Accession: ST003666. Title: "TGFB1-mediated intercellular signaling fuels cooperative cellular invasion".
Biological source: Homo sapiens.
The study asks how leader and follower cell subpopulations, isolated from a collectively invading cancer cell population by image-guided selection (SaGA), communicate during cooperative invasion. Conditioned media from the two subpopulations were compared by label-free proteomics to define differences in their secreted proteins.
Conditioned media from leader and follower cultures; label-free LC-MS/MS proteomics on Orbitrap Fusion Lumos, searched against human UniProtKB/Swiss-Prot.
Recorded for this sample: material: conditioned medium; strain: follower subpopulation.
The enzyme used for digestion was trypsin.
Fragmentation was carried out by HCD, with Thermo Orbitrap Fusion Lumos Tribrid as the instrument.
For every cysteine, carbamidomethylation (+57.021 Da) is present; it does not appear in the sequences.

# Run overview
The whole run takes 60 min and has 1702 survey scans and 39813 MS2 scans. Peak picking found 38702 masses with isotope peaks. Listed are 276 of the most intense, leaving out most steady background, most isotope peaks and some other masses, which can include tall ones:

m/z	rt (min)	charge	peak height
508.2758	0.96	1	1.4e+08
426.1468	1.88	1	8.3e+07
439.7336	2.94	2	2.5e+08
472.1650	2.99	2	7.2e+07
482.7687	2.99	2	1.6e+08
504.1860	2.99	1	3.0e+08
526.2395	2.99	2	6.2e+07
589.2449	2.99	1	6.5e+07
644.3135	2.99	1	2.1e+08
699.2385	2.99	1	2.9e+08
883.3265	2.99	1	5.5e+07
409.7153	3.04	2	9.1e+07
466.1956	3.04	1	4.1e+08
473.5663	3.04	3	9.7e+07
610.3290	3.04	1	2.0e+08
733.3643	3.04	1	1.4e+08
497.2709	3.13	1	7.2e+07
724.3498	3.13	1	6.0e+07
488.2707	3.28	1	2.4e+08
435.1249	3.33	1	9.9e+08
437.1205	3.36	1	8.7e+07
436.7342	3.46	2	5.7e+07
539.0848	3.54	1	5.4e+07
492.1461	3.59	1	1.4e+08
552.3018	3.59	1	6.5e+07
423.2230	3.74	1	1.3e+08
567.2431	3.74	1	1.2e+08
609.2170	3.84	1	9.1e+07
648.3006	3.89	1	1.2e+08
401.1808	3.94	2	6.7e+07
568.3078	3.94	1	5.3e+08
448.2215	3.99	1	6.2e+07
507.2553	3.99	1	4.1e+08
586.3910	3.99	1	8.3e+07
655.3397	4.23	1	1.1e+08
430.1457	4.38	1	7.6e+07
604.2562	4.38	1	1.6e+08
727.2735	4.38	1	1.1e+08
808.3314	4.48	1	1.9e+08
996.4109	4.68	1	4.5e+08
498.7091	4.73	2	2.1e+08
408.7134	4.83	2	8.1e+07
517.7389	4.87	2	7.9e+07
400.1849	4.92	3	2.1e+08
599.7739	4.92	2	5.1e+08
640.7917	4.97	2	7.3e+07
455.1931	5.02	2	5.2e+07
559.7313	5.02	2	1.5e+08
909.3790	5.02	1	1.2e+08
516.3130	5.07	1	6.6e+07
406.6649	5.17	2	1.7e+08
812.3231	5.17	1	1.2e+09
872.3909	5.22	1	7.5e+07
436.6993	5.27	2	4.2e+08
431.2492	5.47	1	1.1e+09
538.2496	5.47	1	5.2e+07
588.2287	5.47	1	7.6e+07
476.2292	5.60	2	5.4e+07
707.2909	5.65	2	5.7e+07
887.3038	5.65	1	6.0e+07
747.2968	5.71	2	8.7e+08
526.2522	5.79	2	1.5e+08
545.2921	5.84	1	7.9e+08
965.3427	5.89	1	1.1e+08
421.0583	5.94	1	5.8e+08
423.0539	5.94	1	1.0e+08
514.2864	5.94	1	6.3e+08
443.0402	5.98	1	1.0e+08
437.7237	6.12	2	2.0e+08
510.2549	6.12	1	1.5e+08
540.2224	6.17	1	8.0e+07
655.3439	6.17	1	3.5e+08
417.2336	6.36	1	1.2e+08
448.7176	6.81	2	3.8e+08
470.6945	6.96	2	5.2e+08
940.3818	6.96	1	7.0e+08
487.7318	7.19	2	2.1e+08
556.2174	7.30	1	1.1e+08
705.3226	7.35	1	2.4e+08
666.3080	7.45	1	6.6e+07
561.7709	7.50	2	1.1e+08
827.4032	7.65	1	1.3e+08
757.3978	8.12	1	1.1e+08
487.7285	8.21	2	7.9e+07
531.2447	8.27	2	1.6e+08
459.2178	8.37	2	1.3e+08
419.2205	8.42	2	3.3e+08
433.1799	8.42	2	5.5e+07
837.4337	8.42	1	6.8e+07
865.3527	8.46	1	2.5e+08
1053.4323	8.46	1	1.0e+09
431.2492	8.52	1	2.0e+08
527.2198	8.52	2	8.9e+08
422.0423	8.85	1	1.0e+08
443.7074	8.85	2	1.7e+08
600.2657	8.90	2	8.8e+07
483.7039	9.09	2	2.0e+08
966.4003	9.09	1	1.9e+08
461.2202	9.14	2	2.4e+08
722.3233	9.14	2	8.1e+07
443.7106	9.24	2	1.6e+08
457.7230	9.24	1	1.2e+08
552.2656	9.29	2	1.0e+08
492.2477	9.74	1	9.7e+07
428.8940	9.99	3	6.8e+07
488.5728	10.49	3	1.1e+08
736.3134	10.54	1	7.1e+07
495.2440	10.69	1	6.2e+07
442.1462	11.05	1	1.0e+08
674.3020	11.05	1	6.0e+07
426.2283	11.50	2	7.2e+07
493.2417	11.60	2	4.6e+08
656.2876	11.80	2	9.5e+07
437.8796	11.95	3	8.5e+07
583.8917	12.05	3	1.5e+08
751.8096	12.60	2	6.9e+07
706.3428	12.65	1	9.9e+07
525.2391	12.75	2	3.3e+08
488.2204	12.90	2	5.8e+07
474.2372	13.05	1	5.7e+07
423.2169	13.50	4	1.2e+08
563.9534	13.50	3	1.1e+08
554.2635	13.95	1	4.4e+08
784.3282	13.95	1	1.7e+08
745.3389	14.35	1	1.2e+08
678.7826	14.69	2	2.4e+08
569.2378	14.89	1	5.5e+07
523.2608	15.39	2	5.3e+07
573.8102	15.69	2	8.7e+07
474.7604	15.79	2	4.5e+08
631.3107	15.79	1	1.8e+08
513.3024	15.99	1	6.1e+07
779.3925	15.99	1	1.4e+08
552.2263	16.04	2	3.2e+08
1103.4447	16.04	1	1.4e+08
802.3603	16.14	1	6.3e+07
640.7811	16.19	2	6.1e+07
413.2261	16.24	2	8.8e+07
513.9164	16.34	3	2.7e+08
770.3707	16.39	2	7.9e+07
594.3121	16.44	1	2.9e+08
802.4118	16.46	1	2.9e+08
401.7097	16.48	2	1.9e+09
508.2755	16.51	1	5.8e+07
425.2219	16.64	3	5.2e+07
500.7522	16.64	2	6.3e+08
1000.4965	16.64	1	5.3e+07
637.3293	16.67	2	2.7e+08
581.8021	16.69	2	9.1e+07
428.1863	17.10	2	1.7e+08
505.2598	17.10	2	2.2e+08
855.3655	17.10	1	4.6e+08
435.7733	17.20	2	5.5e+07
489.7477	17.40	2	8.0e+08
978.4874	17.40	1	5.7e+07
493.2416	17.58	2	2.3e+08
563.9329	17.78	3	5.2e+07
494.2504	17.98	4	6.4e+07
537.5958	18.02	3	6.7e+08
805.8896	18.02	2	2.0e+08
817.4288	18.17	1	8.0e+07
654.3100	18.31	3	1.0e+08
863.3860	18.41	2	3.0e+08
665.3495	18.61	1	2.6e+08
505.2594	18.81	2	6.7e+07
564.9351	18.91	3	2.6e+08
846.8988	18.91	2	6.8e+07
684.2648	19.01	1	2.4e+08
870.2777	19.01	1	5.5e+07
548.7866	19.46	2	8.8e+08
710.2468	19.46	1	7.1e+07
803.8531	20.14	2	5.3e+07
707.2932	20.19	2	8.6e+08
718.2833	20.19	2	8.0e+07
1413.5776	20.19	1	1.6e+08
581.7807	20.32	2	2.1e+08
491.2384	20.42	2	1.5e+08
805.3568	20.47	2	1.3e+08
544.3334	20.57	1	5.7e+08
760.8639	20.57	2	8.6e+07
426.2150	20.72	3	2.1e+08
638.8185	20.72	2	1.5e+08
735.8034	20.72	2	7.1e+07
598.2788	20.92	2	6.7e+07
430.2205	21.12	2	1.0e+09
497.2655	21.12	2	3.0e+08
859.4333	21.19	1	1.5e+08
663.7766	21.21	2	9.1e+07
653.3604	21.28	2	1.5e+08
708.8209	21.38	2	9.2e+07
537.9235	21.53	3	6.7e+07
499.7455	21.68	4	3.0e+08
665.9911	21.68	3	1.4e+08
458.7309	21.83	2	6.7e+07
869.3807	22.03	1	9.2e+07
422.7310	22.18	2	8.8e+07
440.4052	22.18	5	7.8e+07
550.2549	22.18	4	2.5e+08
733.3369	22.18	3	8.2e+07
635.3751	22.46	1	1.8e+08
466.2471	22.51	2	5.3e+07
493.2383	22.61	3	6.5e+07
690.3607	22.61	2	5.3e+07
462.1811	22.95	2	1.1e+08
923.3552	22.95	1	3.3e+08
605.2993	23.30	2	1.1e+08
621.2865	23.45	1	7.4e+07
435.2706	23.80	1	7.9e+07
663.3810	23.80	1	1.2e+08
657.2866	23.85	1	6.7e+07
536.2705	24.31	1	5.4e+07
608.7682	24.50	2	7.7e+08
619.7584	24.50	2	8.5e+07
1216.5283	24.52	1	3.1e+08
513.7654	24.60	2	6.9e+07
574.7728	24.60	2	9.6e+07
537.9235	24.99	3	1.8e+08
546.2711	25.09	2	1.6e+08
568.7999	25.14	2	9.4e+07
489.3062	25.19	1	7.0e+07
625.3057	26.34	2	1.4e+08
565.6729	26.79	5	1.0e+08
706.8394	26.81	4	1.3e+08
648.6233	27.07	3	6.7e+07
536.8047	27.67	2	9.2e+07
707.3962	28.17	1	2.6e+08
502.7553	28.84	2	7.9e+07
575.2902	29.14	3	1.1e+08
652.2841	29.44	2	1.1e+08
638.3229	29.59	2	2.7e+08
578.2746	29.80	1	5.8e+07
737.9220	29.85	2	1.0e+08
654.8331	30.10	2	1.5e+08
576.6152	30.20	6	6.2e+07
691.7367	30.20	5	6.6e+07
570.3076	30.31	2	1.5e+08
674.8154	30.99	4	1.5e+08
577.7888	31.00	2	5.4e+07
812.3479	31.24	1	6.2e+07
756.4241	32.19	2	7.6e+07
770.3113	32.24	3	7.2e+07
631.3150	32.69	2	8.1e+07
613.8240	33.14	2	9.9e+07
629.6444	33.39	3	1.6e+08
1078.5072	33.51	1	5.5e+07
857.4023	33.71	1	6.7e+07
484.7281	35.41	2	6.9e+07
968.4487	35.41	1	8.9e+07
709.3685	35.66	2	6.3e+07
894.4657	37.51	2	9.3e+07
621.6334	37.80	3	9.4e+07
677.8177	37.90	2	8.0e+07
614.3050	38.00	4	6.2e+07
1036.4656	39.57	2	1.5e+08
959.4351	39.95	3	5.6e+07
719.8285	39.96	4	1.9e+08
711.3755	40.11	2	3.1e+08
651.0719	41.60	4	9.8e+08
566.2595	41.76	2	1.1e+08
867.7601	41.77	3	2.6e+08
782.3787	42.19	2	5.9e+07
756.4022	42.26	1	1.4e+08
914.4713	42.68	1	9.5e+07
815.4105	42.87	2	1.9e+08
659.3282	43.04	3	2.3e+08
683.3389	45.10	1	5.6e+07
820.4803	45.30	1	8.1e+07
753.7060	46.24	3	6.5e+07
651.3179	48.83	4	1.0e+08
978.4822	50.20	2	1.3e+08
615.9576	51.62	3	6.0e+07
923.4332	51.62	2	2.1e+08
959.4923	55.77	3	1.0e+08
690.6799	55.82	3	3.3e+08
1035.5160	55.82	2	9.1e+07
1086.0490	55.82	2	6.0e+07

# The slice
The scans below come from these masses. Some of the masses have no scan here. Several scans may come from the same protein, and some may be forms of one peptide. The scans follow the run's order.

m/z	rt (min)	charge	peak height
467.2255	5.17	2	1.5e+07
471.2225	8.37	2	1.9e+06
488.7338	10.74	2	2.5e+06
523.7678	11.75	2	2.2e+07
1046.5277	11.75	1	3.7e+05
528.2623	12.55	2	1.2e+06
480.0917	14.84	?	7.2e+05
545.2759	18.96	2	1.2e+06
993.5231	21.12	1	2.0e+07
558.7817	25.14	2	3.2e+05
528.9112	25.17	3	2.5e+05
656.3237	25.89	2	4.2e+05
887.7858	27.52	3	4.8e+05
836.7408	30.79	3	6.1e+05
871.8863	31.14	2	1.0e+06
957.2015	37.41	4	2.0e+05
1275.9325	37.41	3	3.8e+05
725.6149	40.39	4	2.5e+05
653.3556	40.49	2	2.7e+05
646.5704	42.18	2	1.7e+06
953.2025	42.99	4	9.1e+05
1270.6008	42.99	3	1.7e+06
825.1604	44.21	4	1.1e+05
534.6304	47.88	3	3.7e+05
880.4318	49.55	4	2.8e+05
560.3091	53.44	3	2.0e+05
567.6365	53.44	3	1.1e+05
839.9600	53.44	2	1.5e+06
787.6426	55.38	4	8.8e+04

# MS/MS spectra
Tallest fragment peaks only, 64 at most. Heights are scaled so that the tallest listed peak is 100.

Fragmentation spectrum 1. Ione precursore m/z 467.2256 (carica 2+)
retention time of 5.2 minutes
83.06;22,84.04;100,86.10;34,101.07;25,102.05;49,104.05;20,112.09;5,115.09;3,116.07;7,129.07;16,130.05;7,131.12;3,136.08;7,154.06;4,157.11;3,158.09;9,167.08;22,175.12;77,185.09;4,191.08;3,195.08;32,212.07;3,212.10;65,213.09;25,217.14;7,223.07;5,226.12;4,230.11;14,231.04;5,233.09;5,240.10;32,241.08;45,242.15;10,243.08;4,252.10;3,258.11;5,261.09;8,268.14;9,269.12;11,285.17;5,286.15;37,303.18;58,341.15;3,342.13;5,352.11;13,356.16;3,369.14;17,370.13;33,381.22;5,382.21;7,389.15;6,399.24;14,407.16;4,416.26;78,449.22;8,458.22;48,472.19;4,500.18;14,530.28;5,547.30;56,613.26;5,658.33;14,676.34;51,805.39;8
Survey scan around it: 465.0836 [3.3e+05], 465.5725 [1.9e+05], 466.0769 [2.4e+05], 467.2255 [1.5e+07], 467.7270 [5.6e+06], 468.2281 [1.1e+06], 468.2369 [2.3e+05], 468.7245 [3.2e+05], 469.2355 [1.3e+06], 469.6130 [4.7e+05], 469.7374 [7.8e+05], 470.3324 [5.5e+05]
Peptide call: QEEMLQR (secure)
From: Vimentin (VIM, P08670) (or a close relative)
Peak annotations:
84.04  Imm-E-H2O
86.10  Imm-L/I
101.07  a1
102.05  Imm-E
104.05  Imm-M
112.09  Imm-R-NH3
157.11  y1-H2O
158.09  y1-NH3
175.12  y1
230.11  a2
233.09  int. EM-CO
240.10  b2-H2O
241.08  b2-NH3
242.15  int. LQ
243.08  int. EM-H2O
258.11  b2
261.09  int. EM
285.17  y2-H2O
286.15  y2-NH3
303.18  y2
369.14  b3-H2O
370.13  b3-NH3
399.24  y3-NH3
416.26  y3
458.22  parent-H2O²⁺
500.18  b4-H2O
530.28  y4-NH3
547.30  y4
613.26  b5-H2O
658.33  y5-H2O
676.34  y5
805.39  y6

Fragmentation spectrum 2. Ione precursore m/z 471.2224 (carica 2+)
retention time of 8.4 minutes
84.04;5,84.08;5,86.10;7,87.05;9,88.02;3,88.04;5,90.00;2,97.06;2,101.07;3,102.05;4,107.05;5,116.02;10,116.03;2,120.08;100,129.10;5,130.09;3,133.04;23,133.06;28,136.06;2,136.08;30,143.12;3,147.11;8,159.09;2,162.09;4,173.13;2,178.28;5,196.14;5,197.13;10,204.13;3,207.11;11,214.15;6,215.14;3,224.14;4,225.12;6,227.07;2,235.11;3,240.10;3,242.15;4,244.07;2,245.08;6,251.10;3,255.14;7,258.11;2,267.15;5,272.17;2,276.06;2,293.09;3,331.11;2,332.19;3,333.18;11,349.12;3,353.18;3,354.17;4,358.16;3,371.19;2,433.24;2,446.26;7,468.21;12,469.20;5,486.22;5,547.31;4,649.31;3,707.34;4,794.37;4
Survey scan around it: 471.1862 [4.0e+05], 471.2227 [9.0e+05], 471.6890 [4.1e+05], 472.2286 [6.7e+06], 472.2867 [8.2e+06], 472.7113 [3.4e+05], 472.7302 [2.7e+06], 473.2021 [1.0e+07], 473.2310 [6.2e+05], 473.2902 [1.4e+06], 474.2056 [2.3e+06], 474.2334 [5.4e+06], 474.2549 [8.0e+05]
Peptide call: FSCTLGEK (probable)
From: Fatty acid-binding protein 5 (FABP5, Q01469)
Peak annotations:
84.04  Imm-E-H2O
84.08  Imm-K-NH3
86.10  Imm-L/I
102.05  Imm-E
120.08  Imm-F
129.10  y1-H2O
130.09  y1-NH3
133.04  Imm-C(cam)
147.11  y1
207.11  a2
235.11  b2
331.11  int. SCT-H2O
333.18  y3
349.12  int. SCT
446.26  y4
547.31  y5
707.34  y6
794.37  y7

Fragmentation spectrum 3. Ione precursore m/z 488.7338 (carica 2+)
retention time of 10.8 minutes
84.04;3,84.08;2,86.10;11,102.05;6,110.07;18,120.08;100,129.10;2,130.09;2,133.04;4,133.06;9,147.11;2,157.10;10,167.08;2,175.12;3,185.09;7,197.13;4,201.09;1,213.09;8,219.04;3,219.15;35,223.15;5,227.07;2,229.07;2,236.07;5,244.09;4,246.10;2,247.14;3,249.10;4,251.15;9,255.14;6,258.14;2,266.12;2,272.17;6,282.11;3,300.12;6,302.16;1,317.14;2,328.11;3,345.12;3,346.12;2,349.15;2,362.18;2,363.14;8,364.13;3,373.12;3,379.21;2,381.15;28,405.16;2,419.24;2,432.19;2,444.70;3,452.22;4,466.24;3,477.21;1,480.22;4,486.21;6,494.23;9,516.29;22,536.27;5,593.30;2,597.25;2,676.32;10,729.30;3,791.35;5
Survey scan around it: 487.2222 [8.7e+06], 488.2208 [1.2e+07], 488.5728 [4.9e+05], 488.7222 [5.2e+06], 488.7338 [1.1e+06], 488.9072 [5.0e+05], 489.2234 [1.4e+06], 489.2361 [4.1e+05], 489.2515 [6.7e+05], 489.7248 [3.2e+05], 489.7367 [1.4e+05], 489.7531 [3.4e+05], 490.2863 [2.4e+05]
Peptide call: LPDDPYEK (uncertain)
From: Glutathione S-transferase omega-1 (GSTO1, P78417), if the peptide is right
Peak annotations:
84.04  Imm-E-H2O
84.08  Imm-K-NH3
86.10  Imm-L/I
102.05  Imm-E
129.10  y1-H2O
130.09  y1-NH3
147.11  y1
258.14  y2-H2O
317.14  y5-H2O²⁺
432.19  y7²⁺
480.22  parent-NH3²⁺
536.27  y4

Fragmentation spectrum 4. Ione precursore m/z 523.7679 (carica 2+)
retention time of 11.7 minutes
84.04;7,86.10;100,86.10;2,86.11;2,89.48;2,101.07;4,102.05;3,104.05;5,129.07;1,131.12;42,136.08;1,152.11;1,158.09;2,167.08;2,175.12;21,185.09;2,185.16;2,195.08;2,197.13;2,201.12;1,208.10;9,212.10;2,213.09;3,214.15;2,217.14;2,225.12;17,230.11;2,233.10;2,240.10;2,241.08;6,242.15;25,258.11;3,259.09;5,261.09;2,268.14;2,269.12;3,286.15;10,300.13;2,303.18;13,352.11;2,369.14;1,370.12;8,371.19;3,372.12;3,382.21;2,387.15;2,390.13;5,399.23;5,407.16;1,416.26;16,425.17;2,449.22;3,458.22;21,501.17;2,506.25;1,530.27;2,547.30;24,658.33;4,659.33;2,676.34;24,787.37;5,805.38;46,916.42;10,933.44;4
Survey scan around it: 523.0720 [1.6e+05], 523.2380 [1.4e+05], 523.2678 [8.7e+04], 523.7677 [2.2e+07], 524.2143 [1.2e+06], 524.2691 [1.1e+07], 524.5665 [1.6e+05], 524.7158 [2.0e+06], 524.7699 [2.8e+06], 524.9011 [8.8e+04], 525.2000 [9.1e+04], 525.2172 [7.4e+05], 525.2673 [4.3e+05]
Relative to scan 1, this peptide measures about 113.08 Da heavier. Shared peaks include that scan's y1, y2, y3, y4, y5 and y6. Moved by the same mass: scan 1's b2 to 371.19 (b3 here).
Peptide call: LQEEMLQR (secure)
From: Vimentin (VIM, P08670)
Peak annotations:
84.04  Imm-E-H2O
86.10  Imm-L/I
101.07  Imm-Q
102.05  Imm-E
104.05  Imm-M
158.09  y1-NH3
175.12  y1
214.15  a2
225.12  b2-NH3
230.11  int. QE-CO
233.10  int. EM-CO
240.10  int. QE-H2O
241.08  int. EE-H2O
242.15  b2
258.11  int. QE
259.09  int. EE
261.09  int. EM
286.15  y2-NH3
303.18  y2
369.14  int. QEE-H2O
371.19  b3
372.12  int. EEM-H2O
387.15  int. QEE
390.13  int. EEM
399.23  y3-NH3
416.26  y3
458.22  y7-H2O²⁺
530.27  y4-NH3
547.30  y4
658.33  y5-H2O
676.34  y5
787.37  y6-H2O
805.38  y6
916.42  y7-NH3
933.44  y7

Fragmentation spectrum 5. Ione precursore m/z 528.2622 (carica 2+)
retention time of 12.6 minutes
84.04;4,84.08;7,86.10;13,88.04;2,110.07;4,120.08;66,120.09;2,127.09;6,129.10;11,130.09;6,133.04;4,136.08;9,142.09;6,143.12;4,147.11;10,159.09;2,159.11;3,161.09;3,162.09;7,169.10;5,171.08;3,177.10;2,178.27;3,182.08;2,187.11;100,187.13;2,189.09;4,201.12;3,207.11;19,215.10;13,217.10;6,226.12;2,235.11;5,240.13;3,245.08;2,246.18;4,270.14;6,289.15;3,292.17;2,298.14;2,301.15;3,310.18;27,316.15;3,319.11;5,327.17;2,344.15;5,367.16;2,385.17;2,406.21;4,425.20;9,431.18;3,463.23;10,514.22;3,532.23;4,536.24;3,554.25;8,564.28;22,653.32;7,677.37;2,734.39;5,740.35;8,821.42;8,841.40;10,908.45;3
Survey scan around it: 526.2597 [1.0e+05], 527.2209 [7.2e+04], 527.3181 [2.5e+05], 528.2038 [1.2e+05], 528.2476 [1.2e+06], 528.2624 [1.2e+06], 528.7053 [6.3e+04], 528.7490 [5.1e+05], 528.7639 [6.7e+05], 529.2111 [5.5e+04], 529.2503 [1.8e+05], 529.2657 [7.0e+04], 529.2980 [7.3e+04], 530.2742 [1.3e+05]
Peptide call: FSSGITGCVK (secure)
From: Basement membrane-specific heparan sulfate proteoglycan core protein (HSPG2, P98160)
Peak annotations:
84.08  Imm-K-NH3
86.10  Imm-L/I
120.08  Imm-F
129.10  y1-H2O
130.09  y1-NH3
133.04  Imm-C(cam)
147.11  y1
207.11  a2
217.10  b2-H2O
235.11  b2
246.18  y2
319.11  int. TGC
406.21  y3
463.23  y4
564.28  y5
677.37  y6
734.39  y7
821.42  y8
908.45  y9

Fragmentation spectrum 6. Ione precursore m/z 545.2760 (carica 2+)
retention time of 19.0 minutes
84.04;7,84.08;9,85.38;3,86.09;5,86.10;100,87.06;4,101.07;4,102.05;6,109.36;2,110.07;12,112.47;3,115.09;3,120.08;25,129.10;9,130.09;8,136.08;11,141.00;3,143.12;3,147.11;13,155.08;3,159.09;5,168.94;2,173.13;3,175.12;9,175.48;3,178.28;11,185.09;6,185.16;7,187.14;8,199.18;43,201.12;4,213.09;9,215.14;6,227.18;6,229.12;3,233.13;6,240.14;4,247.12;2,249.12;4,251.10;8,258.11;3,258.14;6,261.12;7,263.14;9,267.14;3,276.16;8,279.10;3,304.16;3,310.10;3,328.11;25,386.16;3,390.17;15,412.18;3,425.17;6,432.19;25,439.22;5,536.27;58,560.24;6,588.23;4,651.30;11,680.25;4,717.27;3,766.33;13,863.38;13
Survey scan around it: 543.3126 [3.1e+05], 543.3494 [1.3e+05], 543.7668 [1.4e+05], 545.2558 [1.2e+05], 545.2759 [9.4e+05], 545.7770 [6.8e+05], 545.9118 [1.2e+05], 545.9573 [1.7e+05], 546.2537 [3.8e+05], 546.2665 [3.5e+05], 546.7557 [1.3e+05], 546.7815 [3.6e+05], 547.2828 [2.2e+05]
Peptide call: LLPDDPYEK (secure)
From: Glutathione S-transferase omega-1 (GSTO1, P78417)
Peak annotations:
84.04  Imm-E-H2O
84.08  Imm-K-NH3
86.10  Imm-L/I
102.05  Imm-E
129.10  y1-H2O
130.09  y1-NH3
136.08  Imm-Y
147.11  y1
185.09  int. PD-CO
199.18  a2
213.09  int. PD
227.18  b2
233.13  int. PY-CO
258.14  y2-H2O
261.12  int. PY
276.16  y2
328.11  int. PDD
390.17  int. PYE
425.17  int. PDDP
432.19  y7²⁺
439.22  y3
536.27  y4
588.23  int. PDDPY
651.30  y5
717.27  int. PDDPYE
766.33  y6
863.38  y7

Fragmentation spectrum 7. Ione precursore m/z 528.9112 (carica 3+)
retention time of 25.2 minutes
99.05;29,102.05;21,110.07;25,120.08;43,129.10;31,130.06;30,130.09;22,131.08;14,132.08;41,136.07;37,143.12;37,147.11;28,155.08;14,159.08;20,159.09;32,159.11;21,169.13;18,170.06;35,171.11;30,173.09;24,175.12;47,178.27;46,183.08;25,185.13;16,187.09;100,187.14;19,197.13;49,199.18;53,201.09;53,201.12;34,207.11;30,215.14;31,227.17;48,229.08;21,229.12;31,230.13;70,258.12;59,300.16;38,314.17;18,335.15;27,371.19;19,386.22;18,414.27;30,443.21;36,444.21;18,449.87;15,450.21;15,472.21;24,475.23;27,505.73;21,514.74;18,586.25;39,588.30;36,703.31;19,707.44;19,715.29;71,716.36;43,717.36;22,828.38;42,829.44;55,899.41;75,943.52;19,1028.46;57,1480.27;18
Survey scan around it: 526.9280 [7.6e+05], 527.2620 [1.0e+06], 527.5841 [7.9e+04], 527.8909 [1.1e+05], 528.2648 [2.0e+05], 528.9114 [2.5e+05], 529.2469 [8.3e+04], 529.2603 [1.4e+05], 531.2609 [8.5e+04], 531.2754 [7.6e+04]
Peptide call: AWEAVEALENHCR (secure)
From: Mannosyl-oligosaccharide 1,2-alpha-mannosidase IA (MAN1A1, P33908)
Peak annotations:
102.05  Imm-E
110.07  Imm-H
159.09  Imm-W
175.12  y1
230.13  a2
258.12  b2
300.16  int. EAV
314.17  int. EAL
335.15  y2
371.19  int. AVEA
443.21  int. EALE
450.21  y7²⁺
472.21  y3
505.73  y8-H2O²⁺
514.74  y8²⁺
586.25  y4
715.29  y5
828.38  y6
899.41  y7
1028.46  y8

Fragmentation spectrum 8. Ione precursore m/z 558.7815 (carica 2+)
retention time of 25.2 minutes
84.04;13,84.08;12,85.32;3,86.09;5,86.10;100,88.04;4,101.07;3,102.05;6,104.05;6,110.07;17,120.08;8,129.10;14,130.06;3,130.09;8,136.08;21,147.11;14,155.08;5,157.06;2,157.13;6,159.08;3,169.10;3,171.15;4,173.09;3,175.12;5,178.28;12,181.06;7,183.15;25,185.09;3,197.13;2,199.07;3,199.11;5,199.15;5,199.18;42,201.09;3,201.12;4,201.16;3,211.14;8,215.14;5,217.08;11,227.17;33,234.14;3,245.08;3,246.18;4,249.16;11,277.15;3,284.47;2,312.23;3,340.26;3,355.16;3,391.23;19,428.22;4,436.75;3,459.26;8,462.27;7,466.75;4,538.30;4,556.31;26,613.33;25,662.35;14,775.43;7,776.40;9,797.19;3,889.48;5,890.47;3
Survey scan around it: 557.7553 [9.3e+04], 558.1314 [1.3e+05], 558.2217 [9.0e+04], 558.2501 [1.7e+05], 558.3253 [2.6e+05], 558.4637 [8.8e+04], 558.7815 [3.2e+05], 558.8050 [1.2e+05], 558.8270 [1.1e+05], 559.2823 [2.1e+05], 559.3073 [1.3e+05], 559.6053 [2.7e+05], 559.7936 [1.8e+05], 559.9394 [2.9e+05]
Peptide call: DEPIAEAPFK (secure)
From: Mitogen-activated protein kinase 1 (MAPK1, P28482)
Peak annotations:
84.04  Imm-E-H2O
84.08  Imm-K-NH3
86.10  Imm-L/I
88.04  a1
102.05  Imm-E
120.08  Imm-F
129.10  y1-H2O
130.09  y1-NH3
147.11  y1
217.08  a2
245.08  b2
277.15  y2-NH3
391.23  y3
436.75  y8²⁺
462.27  y4
662.35  y6
775.43  y7

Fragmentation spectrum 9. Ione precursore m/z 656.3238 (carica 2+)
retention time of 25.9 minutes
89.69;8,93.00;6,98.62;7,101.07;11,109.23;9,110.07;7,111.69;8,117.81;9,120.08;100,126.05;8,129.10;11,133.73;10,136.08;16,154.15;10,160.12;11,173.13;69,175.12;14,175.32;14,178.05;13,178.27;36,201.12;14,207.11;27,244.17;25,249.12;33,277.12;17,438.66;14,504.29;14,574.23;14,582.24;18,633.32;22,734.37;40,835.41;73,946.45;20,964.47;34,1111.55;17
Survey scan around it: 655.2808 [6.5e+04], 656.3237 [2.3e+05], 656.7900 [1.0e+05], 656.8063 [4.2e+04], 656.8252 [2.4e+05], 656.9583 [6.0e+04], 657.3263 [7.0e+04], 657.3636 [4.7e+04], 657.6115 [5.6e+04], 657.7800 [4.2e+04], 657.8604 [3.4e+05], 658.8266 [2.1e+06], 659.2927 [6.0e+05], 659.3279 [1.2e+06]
Peptide call: LSFETTEESLR (secure)
From: Heterogeneous nuclear ribonucleoproteins A2/B1 (HNRNPA2B1, P22626)
Peak annotations:
120.08  Imm-F
173.13  a2
175.12  y1
201.12  b2
249.12  int. FE-CO
277.12  int. FE
504.29  y4
633.32  y5
734.37  y6
835.41  y7
946.45  y8-H2O
964.47  y8

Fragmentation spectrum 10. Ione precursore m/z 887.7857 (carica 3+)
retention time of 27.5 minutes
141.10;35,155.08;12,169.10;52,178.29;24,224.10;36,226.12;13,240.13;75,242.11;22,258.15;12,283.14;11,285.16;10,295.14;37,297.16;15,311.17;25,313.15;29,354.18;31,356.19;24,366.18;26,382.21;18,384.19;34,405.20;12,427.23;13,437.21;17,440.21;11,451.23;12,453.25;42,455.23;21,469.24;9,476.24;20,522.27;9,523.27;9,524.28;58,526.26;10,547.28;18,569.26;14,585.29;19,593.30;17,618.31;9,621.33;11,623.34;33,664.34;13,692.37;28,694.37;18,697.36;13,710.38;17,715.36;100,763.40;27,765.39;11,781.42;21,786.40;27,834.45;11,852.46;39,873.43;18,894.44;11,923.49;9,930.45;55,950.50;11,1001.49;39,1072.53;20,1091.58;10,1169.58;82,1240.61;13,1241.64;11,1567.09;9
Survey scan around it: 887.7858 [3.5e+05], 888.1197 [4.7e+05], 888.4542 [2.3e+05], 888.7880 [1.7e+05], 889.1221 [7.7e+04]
Peptide call: ASVPAGGAVAVSAAPGSAAPAAGSAPAAAEEK (probable)
From: Large ribosomal subunit protein P2 (RPLP2, P05387)
Peak annotations:
141.10  int. PA-CO
155.08  int. PG
169.10  int. PA
224.10  int. PGS-H2O
226.12  int. PAG
240.13  b3-H2O
242.11  int. PGS
258.15  b3
283.14  int. PAGG
285.16  int. GGAV
297.16  int. AAPG
311.17  int. AAPA
313.15  int. APGS
354.18  int. PAGGA
384.19  int. PGSAA
405.20  y3
437.21  y9²⁺
440.21  int. PAAAE
453.25  int. PAGGAV
455.23  int. PAAGSA
476.24  y4
522.27  b7-H2O
547.28  y5
569.26  int. PAAAEE
585.29  y13²⁺
593.30  b8-H2O
618.31  y6
692.37  b9-H2O
697.36  y7-H2O
710.38  b9
715.36  y7
763.40  b10-H2O
781.42  b10
786.40  y8
873.43  y9
930.45  y10
1001.49  y11
1072.53  y12
1091.58  b14-H2O
1169.58  y13
1240.61  y14

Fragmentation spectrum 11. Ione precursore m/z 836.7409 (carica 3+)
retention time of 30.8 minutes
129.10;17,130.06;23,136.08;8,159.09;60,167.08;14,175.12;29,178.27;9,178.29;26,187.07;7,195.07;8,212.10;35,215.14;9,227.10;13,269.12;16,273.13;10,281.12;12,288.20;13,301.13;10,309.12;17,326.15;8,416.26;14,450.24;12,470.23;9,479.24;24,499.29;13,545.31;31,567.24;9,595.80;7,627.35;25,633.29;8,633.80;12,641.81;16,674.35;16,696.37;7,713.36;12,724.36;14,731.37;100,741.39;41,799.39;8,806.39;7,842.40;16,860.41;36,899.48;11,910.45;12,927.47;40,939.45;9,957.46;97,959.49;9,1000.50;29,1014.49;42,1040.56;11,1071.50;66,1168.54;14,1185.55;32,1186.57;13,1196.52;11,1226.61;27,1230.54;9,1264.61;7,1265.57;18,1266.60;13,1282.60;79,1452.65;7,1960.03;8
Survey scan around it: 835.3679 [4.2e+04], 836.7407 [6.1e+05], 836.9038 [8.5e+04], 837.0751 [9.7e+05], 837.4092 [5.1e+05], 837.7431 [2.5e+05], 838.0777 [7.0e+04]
Peptide call: KIDAAQNWLADPNGGPEGEEQIR (secure)
From: Vinculin (VCL, P18206)
Peak annotations:
159.09  Imm-W
175.12  y1
187.07  int. DA
212.10  int. PN
227.10  int. PE
269.12  int. PNG
273.13  int. NW-CO
288.20  y2
301.13  int. NW
326.15  int. PNGG
416.26  y3
470.23  y8-H2O²⁺
479.24  y8²⁺
499.29  b5
545.31  y4
627.35  b6
633.29  y12-NH3²⁺
633.80  y12-NH3²⁺ iso1
641.81  y12²⁺
674.35  y5
713.36  y6-H2O
724.36  b7-NH3
731.37  y6
741.39  b7
842.40  y7-H2O
860.41  y7
899.48  a8
910.45  b8-NH3
927.47  b8
939.45  y8-H2O
957.46  y8
1014.49  y9
1040.56  b9
1071.50  y10
1168.54  y11-NH3
1185.55  y11
1226.61  b11
1264.61  y12-H2O
1265.57  y12-NH3
1282.60  y12

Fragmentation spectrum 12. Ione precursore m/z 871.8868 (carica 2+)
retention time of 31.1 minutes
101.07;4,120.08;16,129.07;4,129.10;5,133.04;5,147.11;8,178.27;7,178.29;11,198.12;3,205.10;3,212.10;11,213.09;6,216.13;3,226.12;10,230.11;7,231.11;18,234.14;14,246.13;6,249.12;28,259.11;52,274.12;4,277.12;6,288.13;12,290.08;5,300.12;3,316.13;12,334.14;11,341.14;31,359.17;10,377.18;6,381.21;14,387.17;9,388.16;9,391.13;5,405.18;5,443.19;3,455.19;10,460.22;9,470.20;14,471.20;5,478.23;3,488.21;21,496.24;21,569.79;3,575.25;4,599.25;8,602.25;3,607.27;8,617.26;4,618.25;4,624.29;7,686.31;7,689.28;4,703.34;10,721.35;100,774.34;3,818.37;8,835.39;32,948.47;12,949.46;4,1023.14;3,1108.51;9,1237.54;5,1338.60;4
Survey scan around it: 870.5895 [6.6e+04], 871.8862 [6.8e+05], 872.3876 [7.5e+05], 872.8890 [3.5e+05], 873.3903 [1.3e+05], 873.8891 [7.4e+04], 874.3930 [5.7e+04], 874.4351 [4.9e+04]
Peptide call: EFGATECINPQDFSK (secure)
From: Alcohol dehydrogenase class-3 (ADH5, P11766)
Peak annotations:
101.07  Imm-Q
120.08  Imm-F
129.07  int. GA
129.10  y1-H2O
133.04  Imm-C(cam)
147.11  y1
205.10  int. FG
212.10  int. NP
216.13  y2-H2O
226.12  int. PQ
230.11  int. GAT
234.14  y2
246.13  int. CI-CO
249.12  a2
259.11  b2-H2O
274.12  int. CI
277.12  b2
290.08  int. EC
316.13  b3-H2O
334.14  b3
341.14  int. PQD
381.21  y3
387.17  b4-H2O
388.16  int. CIN
391.13  int. TEC
405.18  b4
455.19  int. NPQD
478.23  y4-H2O
488.21  b5-H2O
496.24  y4
607.27  y5-NH3
617.26  b6-H2O
624.29  y5
703.34  y6-H2O
721.35  y6
818.37  y7-NH3
835.39  y7
948.47  y8
1108.51  y9
1237.54  y10
1338.60  y11

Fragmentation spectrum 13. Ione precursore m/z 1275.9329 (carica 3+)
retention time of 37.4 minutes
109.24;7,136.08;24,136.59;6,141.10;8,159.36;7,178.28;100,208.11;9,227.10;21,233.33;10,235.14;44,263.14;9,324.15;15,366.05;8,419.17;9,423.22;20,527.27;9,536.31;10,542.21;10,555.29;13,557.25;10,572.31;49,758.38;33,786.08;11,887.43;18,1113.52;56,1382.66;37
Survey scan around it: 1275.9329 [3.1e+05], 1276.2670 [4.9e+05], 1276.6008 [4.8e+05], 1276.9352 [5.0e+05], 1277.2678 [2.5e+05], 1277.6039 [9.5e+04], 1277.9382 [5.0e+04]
Peptide call: YVQPPEVIGPM[Oxidation]RPEQFSDEVEPATPEEGEPATQR (uncertain)
From: G antigen 5 (GAGE5, Q13069) (or a close relative), if the peptide is right
Peak annotations:
136.08  Imm-Y
227.10  int. PE
235.14  a2
263.14  b2
324.15  int. PPE
423.22  int. PPEV
536.31  int. PPEVI
542.21  int. PEEGE
555.29  y5-NH3
557.25  y10²⁺
572.31  y5
758.38  y7
887.43  y8
1113.52  y10
1382.66  y13

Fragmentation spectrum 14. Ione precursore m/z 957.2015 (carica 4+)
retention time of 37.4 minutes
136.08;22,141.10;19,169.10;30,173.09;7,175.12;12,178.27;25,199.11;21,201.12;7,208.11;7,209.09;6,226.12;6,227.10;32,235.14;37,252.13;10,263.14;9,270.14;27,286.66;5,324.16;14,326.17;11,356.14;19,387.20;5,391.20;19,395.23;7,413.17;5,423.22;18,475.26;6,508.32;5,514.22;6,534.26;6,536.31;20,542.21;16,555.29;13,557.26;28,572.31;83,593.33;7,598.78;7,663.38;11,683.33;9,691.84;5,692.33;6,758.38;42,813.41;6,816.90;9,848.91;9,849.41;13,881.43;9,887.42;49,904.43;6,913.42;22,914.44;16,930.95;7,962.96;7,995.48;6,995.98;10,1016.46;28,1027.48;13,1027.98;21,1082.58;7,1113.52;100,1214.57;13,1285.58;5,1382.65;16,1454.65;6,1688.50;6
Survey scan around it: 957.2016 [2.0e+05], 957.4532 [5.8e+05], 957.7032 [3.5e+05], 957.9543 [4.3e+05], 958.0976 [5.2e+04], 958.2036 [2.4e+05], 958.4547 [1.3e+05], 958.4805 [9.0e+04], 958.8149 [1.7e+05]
Peptide call: YVQPPEVIGPM[Oxidation]RPEQFSDEVEPATPEEGEPATQR (probable)
From: G antigen 5 (GAGE5, Q13069) (or a close relative)
Peak annotations:
136.08  Imm-Y
141.10  int. PA-CO
169.10  int. PA
173.09  int. AT
175.12  y1
199.11  int. TP
209.09  int. PE-H2O
226.12  int. QP
227.10  int. PE
235.14  a2
252.13  int. PAT-H2O
263.14  b2
270.14  int. PAT
286.66  y5²⁺
324.16  int. PPE
326.17  int. PEV
356.14  int. PEE
387.20  y3-NH3
391.20  b3
423.22  int. PPEV
475.26  y4
536.31  int. PPEVI
542.21  int. PEEGE
555.29  y5-NH3
557.26  y10²⁺
572.31  y5
593.33  int. PPEVIG
598.78  y11-H2O²⁺
691.84  y13²⁺
758.38  y7
813.41  b7
887.42  y8
1016.46  y9
1113.52  y10
1214.57  y11
1382.65  y13

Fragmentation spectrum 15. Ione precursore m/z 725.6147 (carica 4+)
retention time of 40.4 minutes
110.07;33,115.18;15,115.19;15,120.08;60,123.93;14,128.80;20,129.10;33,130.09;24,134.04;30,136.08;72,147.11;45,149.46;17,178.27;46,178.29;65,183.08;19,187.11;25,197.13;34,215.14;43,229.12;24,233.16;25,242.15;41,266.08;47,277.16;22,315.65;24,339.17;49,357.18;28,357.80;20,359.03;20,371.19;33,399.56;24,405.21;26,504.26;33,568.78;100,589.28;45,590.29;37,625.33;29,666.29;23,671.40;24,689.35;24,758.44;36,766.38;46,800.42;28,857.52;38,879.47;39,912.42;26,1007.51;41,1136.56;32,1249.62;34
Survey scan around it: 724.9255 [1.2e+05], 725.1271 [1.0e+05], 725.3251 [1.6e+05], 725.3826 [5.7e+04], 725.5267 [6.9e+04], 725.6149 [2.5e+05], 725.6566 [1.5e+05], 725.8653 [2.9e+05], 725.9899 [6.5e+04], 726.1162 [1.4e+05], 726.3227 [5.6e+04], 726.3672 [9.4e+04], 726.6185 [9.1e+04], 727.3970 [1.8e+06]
Peptide call: KLHEEEIQELQAQIQEQHVQIDVD (probable)
From: Vimentin (VIM, P08670)
Peak annotations:
110.07  Imm-H
134.04  y1
357.18  int. QID
371.19  int. EIQ
504.26  b8²⁺
568.78  b9²⁺
589.28  y5
625.33  b10²⁺
689.35  b11²⁺
766.38  b6
879.47  b7
1007.51  b8
1136.56  b9
1249.62  b10

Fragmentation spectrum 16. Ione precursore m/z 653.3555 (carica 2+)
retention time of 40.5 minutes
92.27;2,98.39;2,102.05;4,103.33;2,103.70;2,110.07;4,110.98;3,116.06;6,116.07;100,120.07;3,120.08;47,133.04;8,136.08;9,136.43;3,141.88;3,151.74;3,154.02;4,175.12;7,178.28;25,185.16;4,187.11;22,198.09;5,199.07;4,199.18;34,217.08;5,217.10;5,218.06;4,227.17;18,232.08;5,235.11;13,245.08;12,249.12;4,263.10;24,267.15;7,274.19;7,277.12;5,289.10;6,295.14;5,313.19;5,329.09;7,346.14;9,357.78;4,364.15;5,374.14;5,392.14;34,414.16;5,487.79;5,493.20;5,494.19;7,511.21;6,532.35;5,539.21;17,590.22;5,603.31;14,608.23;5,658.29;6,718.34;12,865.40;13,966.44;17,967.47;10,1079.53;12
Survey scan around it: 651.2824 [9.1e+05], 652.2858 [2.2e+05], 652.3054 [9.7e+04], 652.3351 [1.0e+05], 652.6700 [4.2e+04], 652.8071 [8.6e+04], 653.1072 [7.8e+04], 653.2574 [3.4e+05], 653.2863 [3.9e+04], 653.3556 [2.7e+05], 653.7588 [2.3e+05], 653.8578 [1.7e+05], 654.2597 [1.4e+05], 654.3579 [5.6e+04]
Peptide call: LLLTFDEAEVR (secure)
From: Vinculin (VCL, P18206)
Peak annotations:
102.05  Imm-E
120.08  Imm-F
175.12  y1
199.18  a2
227.17  b2
274.19  y2
346.14  int. TFD-H2O
364.15  int. TFD
374.14  int. FDE-H2O
392.14  int. FDE
603.31  y5
718.34  y6
865.40  y7
966.44  y8
1079.53  y9

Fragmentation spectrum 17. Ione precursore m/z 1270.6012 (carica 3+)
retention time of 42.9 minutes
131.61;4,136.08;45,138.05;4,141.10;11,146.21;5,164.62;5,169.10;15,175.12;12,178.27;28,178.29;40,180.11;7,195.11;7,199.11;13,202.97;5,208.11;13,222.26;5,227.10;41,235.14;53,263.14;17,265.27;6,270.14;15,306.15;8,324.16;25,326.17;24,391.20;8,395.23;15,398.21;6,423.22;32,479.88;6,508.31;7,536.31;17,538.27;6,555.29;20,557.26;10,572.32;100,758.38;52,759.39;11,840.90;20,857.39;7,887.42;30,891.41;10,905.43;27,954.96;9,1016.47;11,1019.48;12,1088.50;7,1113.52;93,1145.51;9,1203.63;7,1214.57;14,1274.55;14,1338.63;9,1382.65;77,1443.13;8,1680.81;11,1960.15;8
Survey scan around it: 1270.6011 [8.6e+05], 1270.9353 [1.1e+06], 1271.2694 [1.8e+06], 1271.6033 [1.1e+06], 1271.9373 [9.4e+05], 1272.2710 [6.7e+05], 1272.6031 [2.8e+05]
Relative to scan 14, this peptide measures about 16.00 Da lighter. The peaks in common include that scan's y5, y7, y8, y9, y10, y10²⁺, y11 and y13.
Peptide call: YVQPPEVIGPMRPEQFSDEVEPATPEEGEPATQR (probable)
From: G antigen 5 (GAGE5, Q13069) (or a close relative)
Peak annotations:
136.08  Imm-Y
141.10  int. PA-CO
169.10  int. PA
175.12  y1
195.11  int. PP
199.11  int. TP
227.10  int. PE
235.14  a2
263.14  b2
270.14  int. PAT
306.15  int. PPE-H2O
324.16  int. PPE
326.17  int. PEV
391.20  b3
423.22  int. PPEV
536.31  int. PPEVI
555.29  y5-NH3
557.26  y10²⁺
572.32  y5
758.38  y7
887.42  y8
1016.47  y9
1113.52  y10
1214.57  y11
1382.65  y13

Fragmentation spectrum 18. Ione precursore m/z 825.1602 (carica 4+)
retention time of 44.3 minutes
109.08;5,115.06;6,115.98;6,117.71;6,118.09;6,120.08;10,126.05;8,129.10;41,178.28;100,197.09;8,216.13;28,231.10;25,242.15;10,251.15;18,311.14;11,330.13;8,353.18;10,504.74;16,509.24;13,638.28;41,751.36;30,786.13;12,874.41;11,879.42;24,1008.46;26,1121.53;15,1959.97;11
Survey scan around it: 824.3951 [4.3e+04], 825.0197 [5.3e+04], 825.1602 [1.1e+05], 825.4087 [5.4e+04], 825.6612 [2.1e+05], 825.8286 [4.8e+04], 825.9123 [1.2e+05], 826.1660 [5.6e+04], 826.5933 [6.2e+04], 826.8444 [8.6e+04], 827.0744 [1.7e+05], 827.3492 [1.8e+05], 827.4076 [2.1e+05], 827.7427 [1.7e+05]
Peptide call: LHEEEIQELQAQIQEQHVQIDVDVSKPD (probable)
From: Vimentin (VIM, P08670)
Peak annotations:
216.13  int. SK
231.10  y2
242.15  int. IQ
251.15  b2
330.13  int. DVD
504.74  b8²⁺
509.24  b4
638.28  b5
751.36  b6
874.41  y8
879.42  b7
1008.46  b8
1121.53  b9
1959.97  y17-H2O

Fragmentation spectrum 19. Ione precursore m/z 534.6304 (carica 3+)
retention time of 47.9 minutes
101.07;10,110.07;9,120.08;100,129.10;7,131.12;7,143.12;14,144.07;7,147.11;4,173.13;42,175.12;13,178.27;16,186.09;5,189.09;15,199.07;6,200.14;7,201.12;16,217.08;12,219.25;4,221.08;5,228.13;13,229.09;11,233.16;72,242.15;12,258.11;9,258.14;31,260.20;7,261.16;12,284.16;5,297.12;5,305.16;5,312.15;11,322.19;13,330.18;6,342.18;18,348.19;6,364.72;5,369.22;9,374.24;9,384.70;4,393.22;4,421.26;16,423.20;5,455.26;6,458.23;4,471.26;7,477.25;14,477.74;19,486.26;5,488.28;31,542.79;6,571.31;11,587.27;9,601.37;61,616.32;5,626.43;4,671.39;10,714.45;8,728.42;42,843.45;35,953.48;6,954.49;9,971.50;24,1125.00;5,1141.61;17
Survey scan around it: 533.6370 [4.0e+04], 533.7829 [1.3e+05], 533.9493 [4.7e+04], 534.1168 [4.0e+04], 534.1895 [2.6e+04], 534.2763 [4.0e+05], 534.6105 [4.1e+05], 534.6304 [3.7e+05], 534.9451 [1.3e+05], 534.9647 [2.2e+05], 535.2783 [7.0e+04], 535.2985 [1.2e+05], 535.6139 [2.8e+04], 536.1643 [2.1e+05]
Peptide call: FISLGLQDGHLVFR (secure)
From: Basement membrane-specific heparan sulfate proteoglycan core protein (HSPG2, P98160)
Peak annotations:
101.07  Imm-Q
110.07  Imm-H
120.08  Imm-F
173.13  int. IS-CO
175.12  y1
201.12  int. IS
233.16  a2
242.15  int. LQ
258.14  int. SLG
261.16  b2
305.16  y2-NH3
322.19  y2
330.18  b3-H2O
348.19  b3
364.72  y6²⁺
421.26  y3
423.20  int. DGHL
477.25  y8-H2O²⁺
477.74  y8-NH3²⁺
486.26  y8²⁺
542.79  y9²⁺
571.31  y10²⁺
671.39  y5
728.42  y6
843.45  y7
954.49  y8-NH3
971.50  y8
1141.61  y10

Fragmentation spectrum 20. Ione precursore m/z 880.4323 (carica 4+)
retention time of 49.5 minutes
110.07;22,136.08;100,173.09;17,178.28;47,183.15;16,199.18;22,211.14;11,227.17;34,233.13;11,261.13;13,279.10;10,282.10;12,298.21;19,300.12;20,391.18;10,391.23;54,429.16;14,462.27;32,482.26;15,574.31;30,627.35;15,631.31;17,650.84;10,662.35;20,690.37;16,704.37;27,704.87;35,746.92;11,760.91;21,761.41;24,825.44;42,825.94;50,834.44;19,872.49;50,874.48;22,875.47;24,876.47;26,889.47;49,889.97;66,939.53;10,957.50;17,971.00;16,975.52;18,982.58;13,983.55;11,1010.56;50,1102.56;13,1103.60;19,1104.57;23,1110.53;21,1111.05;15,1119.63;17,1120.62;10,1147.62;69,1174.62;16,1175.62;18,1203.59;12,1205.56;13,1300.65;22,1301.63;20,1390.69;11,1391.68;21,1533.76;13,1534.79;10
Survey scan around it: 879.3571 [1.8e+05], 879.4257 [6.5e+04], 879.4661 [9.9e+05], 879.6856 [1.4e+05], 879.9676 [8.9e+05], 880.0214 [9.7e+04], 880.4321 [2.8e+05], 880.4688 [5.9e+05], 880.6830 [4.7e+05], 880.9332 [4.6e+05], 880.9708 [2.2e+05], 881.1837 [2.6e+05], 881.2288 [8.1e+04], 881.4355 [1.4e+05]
Against scan 8, this peptide measures about 2402.15 Da heavier. Shared peaks include scan 8's y3, y4 and y6.
Peptide call: RIEVEQALAHPYLEQYYDPSDEPIAEAPFK (secure)
From: Mitogen-activated protein kinase 1 (MAPK1, P28482)
Peak annotations:
110.07  Imm-H
136.08  Imm-Y
183.15  int. PI-CO
211.14  int. PI
233.13  int. PY-CO
261.13  int. PY
279.10  int. YD
300.12  int. DPS
391.23  y3
429.16  int. PSDE
462.27  y4
482.26  int. PIAEA
574.31  b10²⁺
627.35  b5
631.31  int. PYLEQ
650.84  y12²⁺
662.35  y6
704.37  b12²⁺
704.87  b12²⁺ iso1
760.91  b13²⁺
761.41  b13²⁺ iso1
825.44  b14²⁺
825.94  b14²⁺ iso1
872.49  y8
889.47  b15²⁺
889.97  b15²⁺ iso1
939.53  b8
971.00  b16²⁺
982.58  a9
1010.56  b9
1119.63  a10
1147.62  b10
1203.59  y11
1300.65  y12

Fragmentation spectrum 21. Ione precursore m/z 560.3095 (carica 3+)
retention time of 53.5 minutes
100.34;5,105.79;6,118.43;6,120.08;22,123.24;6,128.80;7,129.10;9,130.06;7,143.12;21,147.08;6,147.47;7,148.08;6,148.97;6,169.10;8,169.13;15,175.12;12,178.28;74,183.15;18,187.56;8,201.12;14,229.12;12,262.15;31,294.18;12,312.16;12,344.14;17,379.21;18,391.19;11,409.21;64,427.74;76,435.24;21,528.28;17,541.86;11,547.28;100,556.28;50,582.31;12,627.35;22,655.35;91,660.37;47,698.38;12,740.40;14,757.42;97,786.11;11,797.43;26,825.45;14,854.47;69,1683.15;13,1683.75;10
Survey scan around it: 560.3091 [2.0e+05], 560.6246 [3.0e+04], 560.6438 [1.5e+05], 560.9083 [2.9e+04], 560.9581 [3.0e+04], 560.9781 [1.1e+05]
Peptide call: GLPPVDFVPPIGVESR (probable)
From: Mannosyl-oligosaccharide 1,2-alpha-mannosidase IA (MAN1A1, P33908)
Peak annotations:
120.08  Imm-F
143.12  a2
175.12  y1
201.12  int. VE-CO
229.12  int. VE
262.15  y2
294.18  int. PPV
312.16  int. PVD
379.21  y7²⁺
391.19  y3
409.21  int. PPVD
427.74  y8²⁺
547.28  y5
556.28  int. PPVDF
655.35  int. PPVDFV
660.37  y6
740.40  y7-NH3
757.42  y7
825.45  b8
854.47  y8

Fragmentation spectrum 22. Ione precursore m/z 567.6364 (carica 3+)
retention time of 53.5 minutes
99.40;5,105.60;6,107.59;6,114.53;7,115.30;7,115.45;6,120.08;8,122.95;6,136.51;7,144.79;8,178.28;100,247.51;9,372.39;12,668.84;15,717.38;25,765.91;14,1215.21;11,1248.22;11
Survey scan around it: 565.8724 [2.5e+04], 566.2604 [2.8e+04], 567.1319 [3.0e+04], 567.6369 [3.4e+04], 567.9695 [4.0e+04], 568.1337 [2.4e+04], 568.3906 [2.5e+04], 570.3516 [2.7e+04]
Peptide call: GLPPVDFVPPIGVESR plus a sodium ion in place of a proton (+21.982 Da), site not determined (uncertain)
From: Mannosyl-oligosaccharide 1,2-alpha-mannosidase IA (MAN1A1, P33908), if the peptide is right
Peak annotations:
120.08  Imm-F
668.84  y12²⁺
717.38  y13²⁺
765.91  y14²⁺

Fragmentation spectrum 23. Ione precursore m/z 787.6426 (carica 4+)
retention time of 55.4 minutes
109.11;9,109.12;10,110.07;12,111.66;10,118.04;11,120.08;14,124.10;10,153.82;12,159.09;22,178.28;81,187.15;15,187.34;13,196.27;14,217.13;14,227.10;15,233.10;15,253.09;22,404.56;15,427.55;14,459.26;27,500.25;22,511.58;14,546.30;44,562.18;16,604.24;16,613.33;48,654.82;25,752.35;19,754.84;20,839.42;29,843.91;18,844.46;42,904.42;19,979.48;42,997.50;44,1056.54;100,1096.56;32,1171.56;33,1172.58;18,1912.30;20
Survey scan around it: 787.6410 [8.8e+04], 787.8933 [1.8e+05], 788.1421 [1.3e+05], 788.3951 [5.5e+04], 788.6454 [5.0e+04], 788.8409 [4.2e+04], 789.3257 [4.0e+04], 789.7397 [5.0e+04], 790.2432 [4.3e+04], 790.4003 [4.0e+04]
Peptide call: VREDLPEGTVIMWLEAHDPDLGQSGQVR (probable)
From: Protocadherin Fat 1 (FAT1, Q14517)
Peak annotations:
110.07  Imm-H
120.08  b2-NH3²⁺
159.09  Imm-W
227.10  int. PE
253.09  int. HD
459.26  y4
500.25  b4
546.30  y5
613.33  b5
654.82  y12²⁺
839.42  b7
844.46  y8
904.42  y16²⁺
979.48  b9-H2O
997.50  b9
1056.54  y10
1096.56  b10
1171.56  y11

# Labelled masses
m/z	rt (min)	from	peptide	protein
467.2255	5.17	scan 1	QEEMLQR	VIM (or a close relative)
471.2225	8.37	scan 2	FSCTLGEK	FABP5
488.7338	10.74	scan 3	LPDDPYEK (only a guess)	GSTO1, if the peptide is right
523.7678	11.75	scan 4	LQEEMLQR	VIM
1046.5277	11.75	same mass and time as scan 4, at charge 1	LQEEMLQR	VIM
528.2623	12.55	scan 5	FSSGITGCVK	HSPG2
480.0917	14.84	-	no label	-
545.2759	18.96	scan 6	LLPDDPYEK	GSTO1
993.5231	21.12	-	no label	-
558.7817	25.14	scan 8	DEPIAEAPFK	MAPK1
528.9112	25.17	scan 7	AWEAVEALENHCR	MAN1A1
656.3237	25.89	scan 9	LSFETTEESLR	HNRNPA2B1
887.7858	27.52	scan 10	ASVPAGGAVAVSAAPGSAAPAAGSAPAAAEEK	RPLP2
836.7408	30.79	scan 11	KIDAAQNWLADPNGGPEGEEQIR	VCL
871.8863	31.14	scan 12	EFGATECINPQDFSK	ADH5
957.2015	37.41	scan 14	YVQPPEVIGPM[Oxidation]RPEQFSDEVEPATPEEGEPATQR	GAGE5 (or a close relative)
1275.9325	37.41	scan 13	YVQPPEVIGPM[Oxidation]RPEQFSDEVEPATPEEGEPATQR (uncertain)	GAGE5 (or a close relative), if the peptide is right
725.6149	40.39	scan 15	KLHEEEIQELQAQIQEQHVQIDVD	VIM
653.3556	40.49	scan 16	LLLTFDEAEVR	VCL
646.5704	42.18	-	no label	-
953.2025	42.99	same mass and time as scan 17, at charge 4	YVQPPEVIGPMRPEQFSDEVEPATPEEGEPATQR	GAGE5 (or a close relative)
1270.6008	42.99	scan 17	YVQPPEVIGPMRPEQFSDEVEPATPEEGEPATQR	GAGE5 (or a close relative)
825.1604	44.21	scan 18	LHEEEIQELQAQIQEQHVQIDVDVSKPD	VIM
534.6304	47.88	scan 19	FISLGLQDGHLVFR	HSPG2
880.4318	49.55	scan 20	RIEVEQALAHPYLEQYYDPSDEPIAEAPFK	MAPK1
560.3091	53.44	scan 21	GLPPVDFVPPIGVESR	MAN1A1
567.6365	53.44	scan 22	GLPPVDFVPPIGVESR with a sodium ion in place of a proton (+21.982 Da) (unlocalised) (only a guess)	MAN1A1, if the peptide is right
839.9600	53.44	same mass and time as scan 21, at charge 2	GLPPVDFVPPIGVESR	MAN1A1
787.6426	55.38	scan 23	VREDLPEGTVIMWLEAHDPDLGQSGQVR	FAT1

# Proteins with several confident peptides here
- Scans 1, 4, 15 and 18: 4 peptides of Vimentin (VIM, P08670). These scans cover residues 189-196 and 236-264 of its 466 residues. 1 of the peptides could also come from a close relative.
- Scans 5 and 19: 2 peptides of Basement membrane-specific heparan sulfate proteoglycan core protein (HSPG2, P98160). These scans cover residues 4259-4272 and 4348-4357 of its 4391 residues.
- Scans 7 and 21: 2 peptides of Mannosyl-oligosaccharide 1,2-alpha-mannosidase IA (MAN1A1, P33908). These scans cover residues 170-185 and 568-580 of its 653 residues. Scan 22 may belong here too.
- Scans 8 and 20: 2 peptides of Mitogen-activated protein kinase 1 (MAPK1, P28482). These scans cover residues 301-330 of its 360 residues.
- Scans 11 and 16: 2 peptides of Vinculin (VCL, P18206). These scans cover residues 122-132 and 387-409 of its 1134 residues.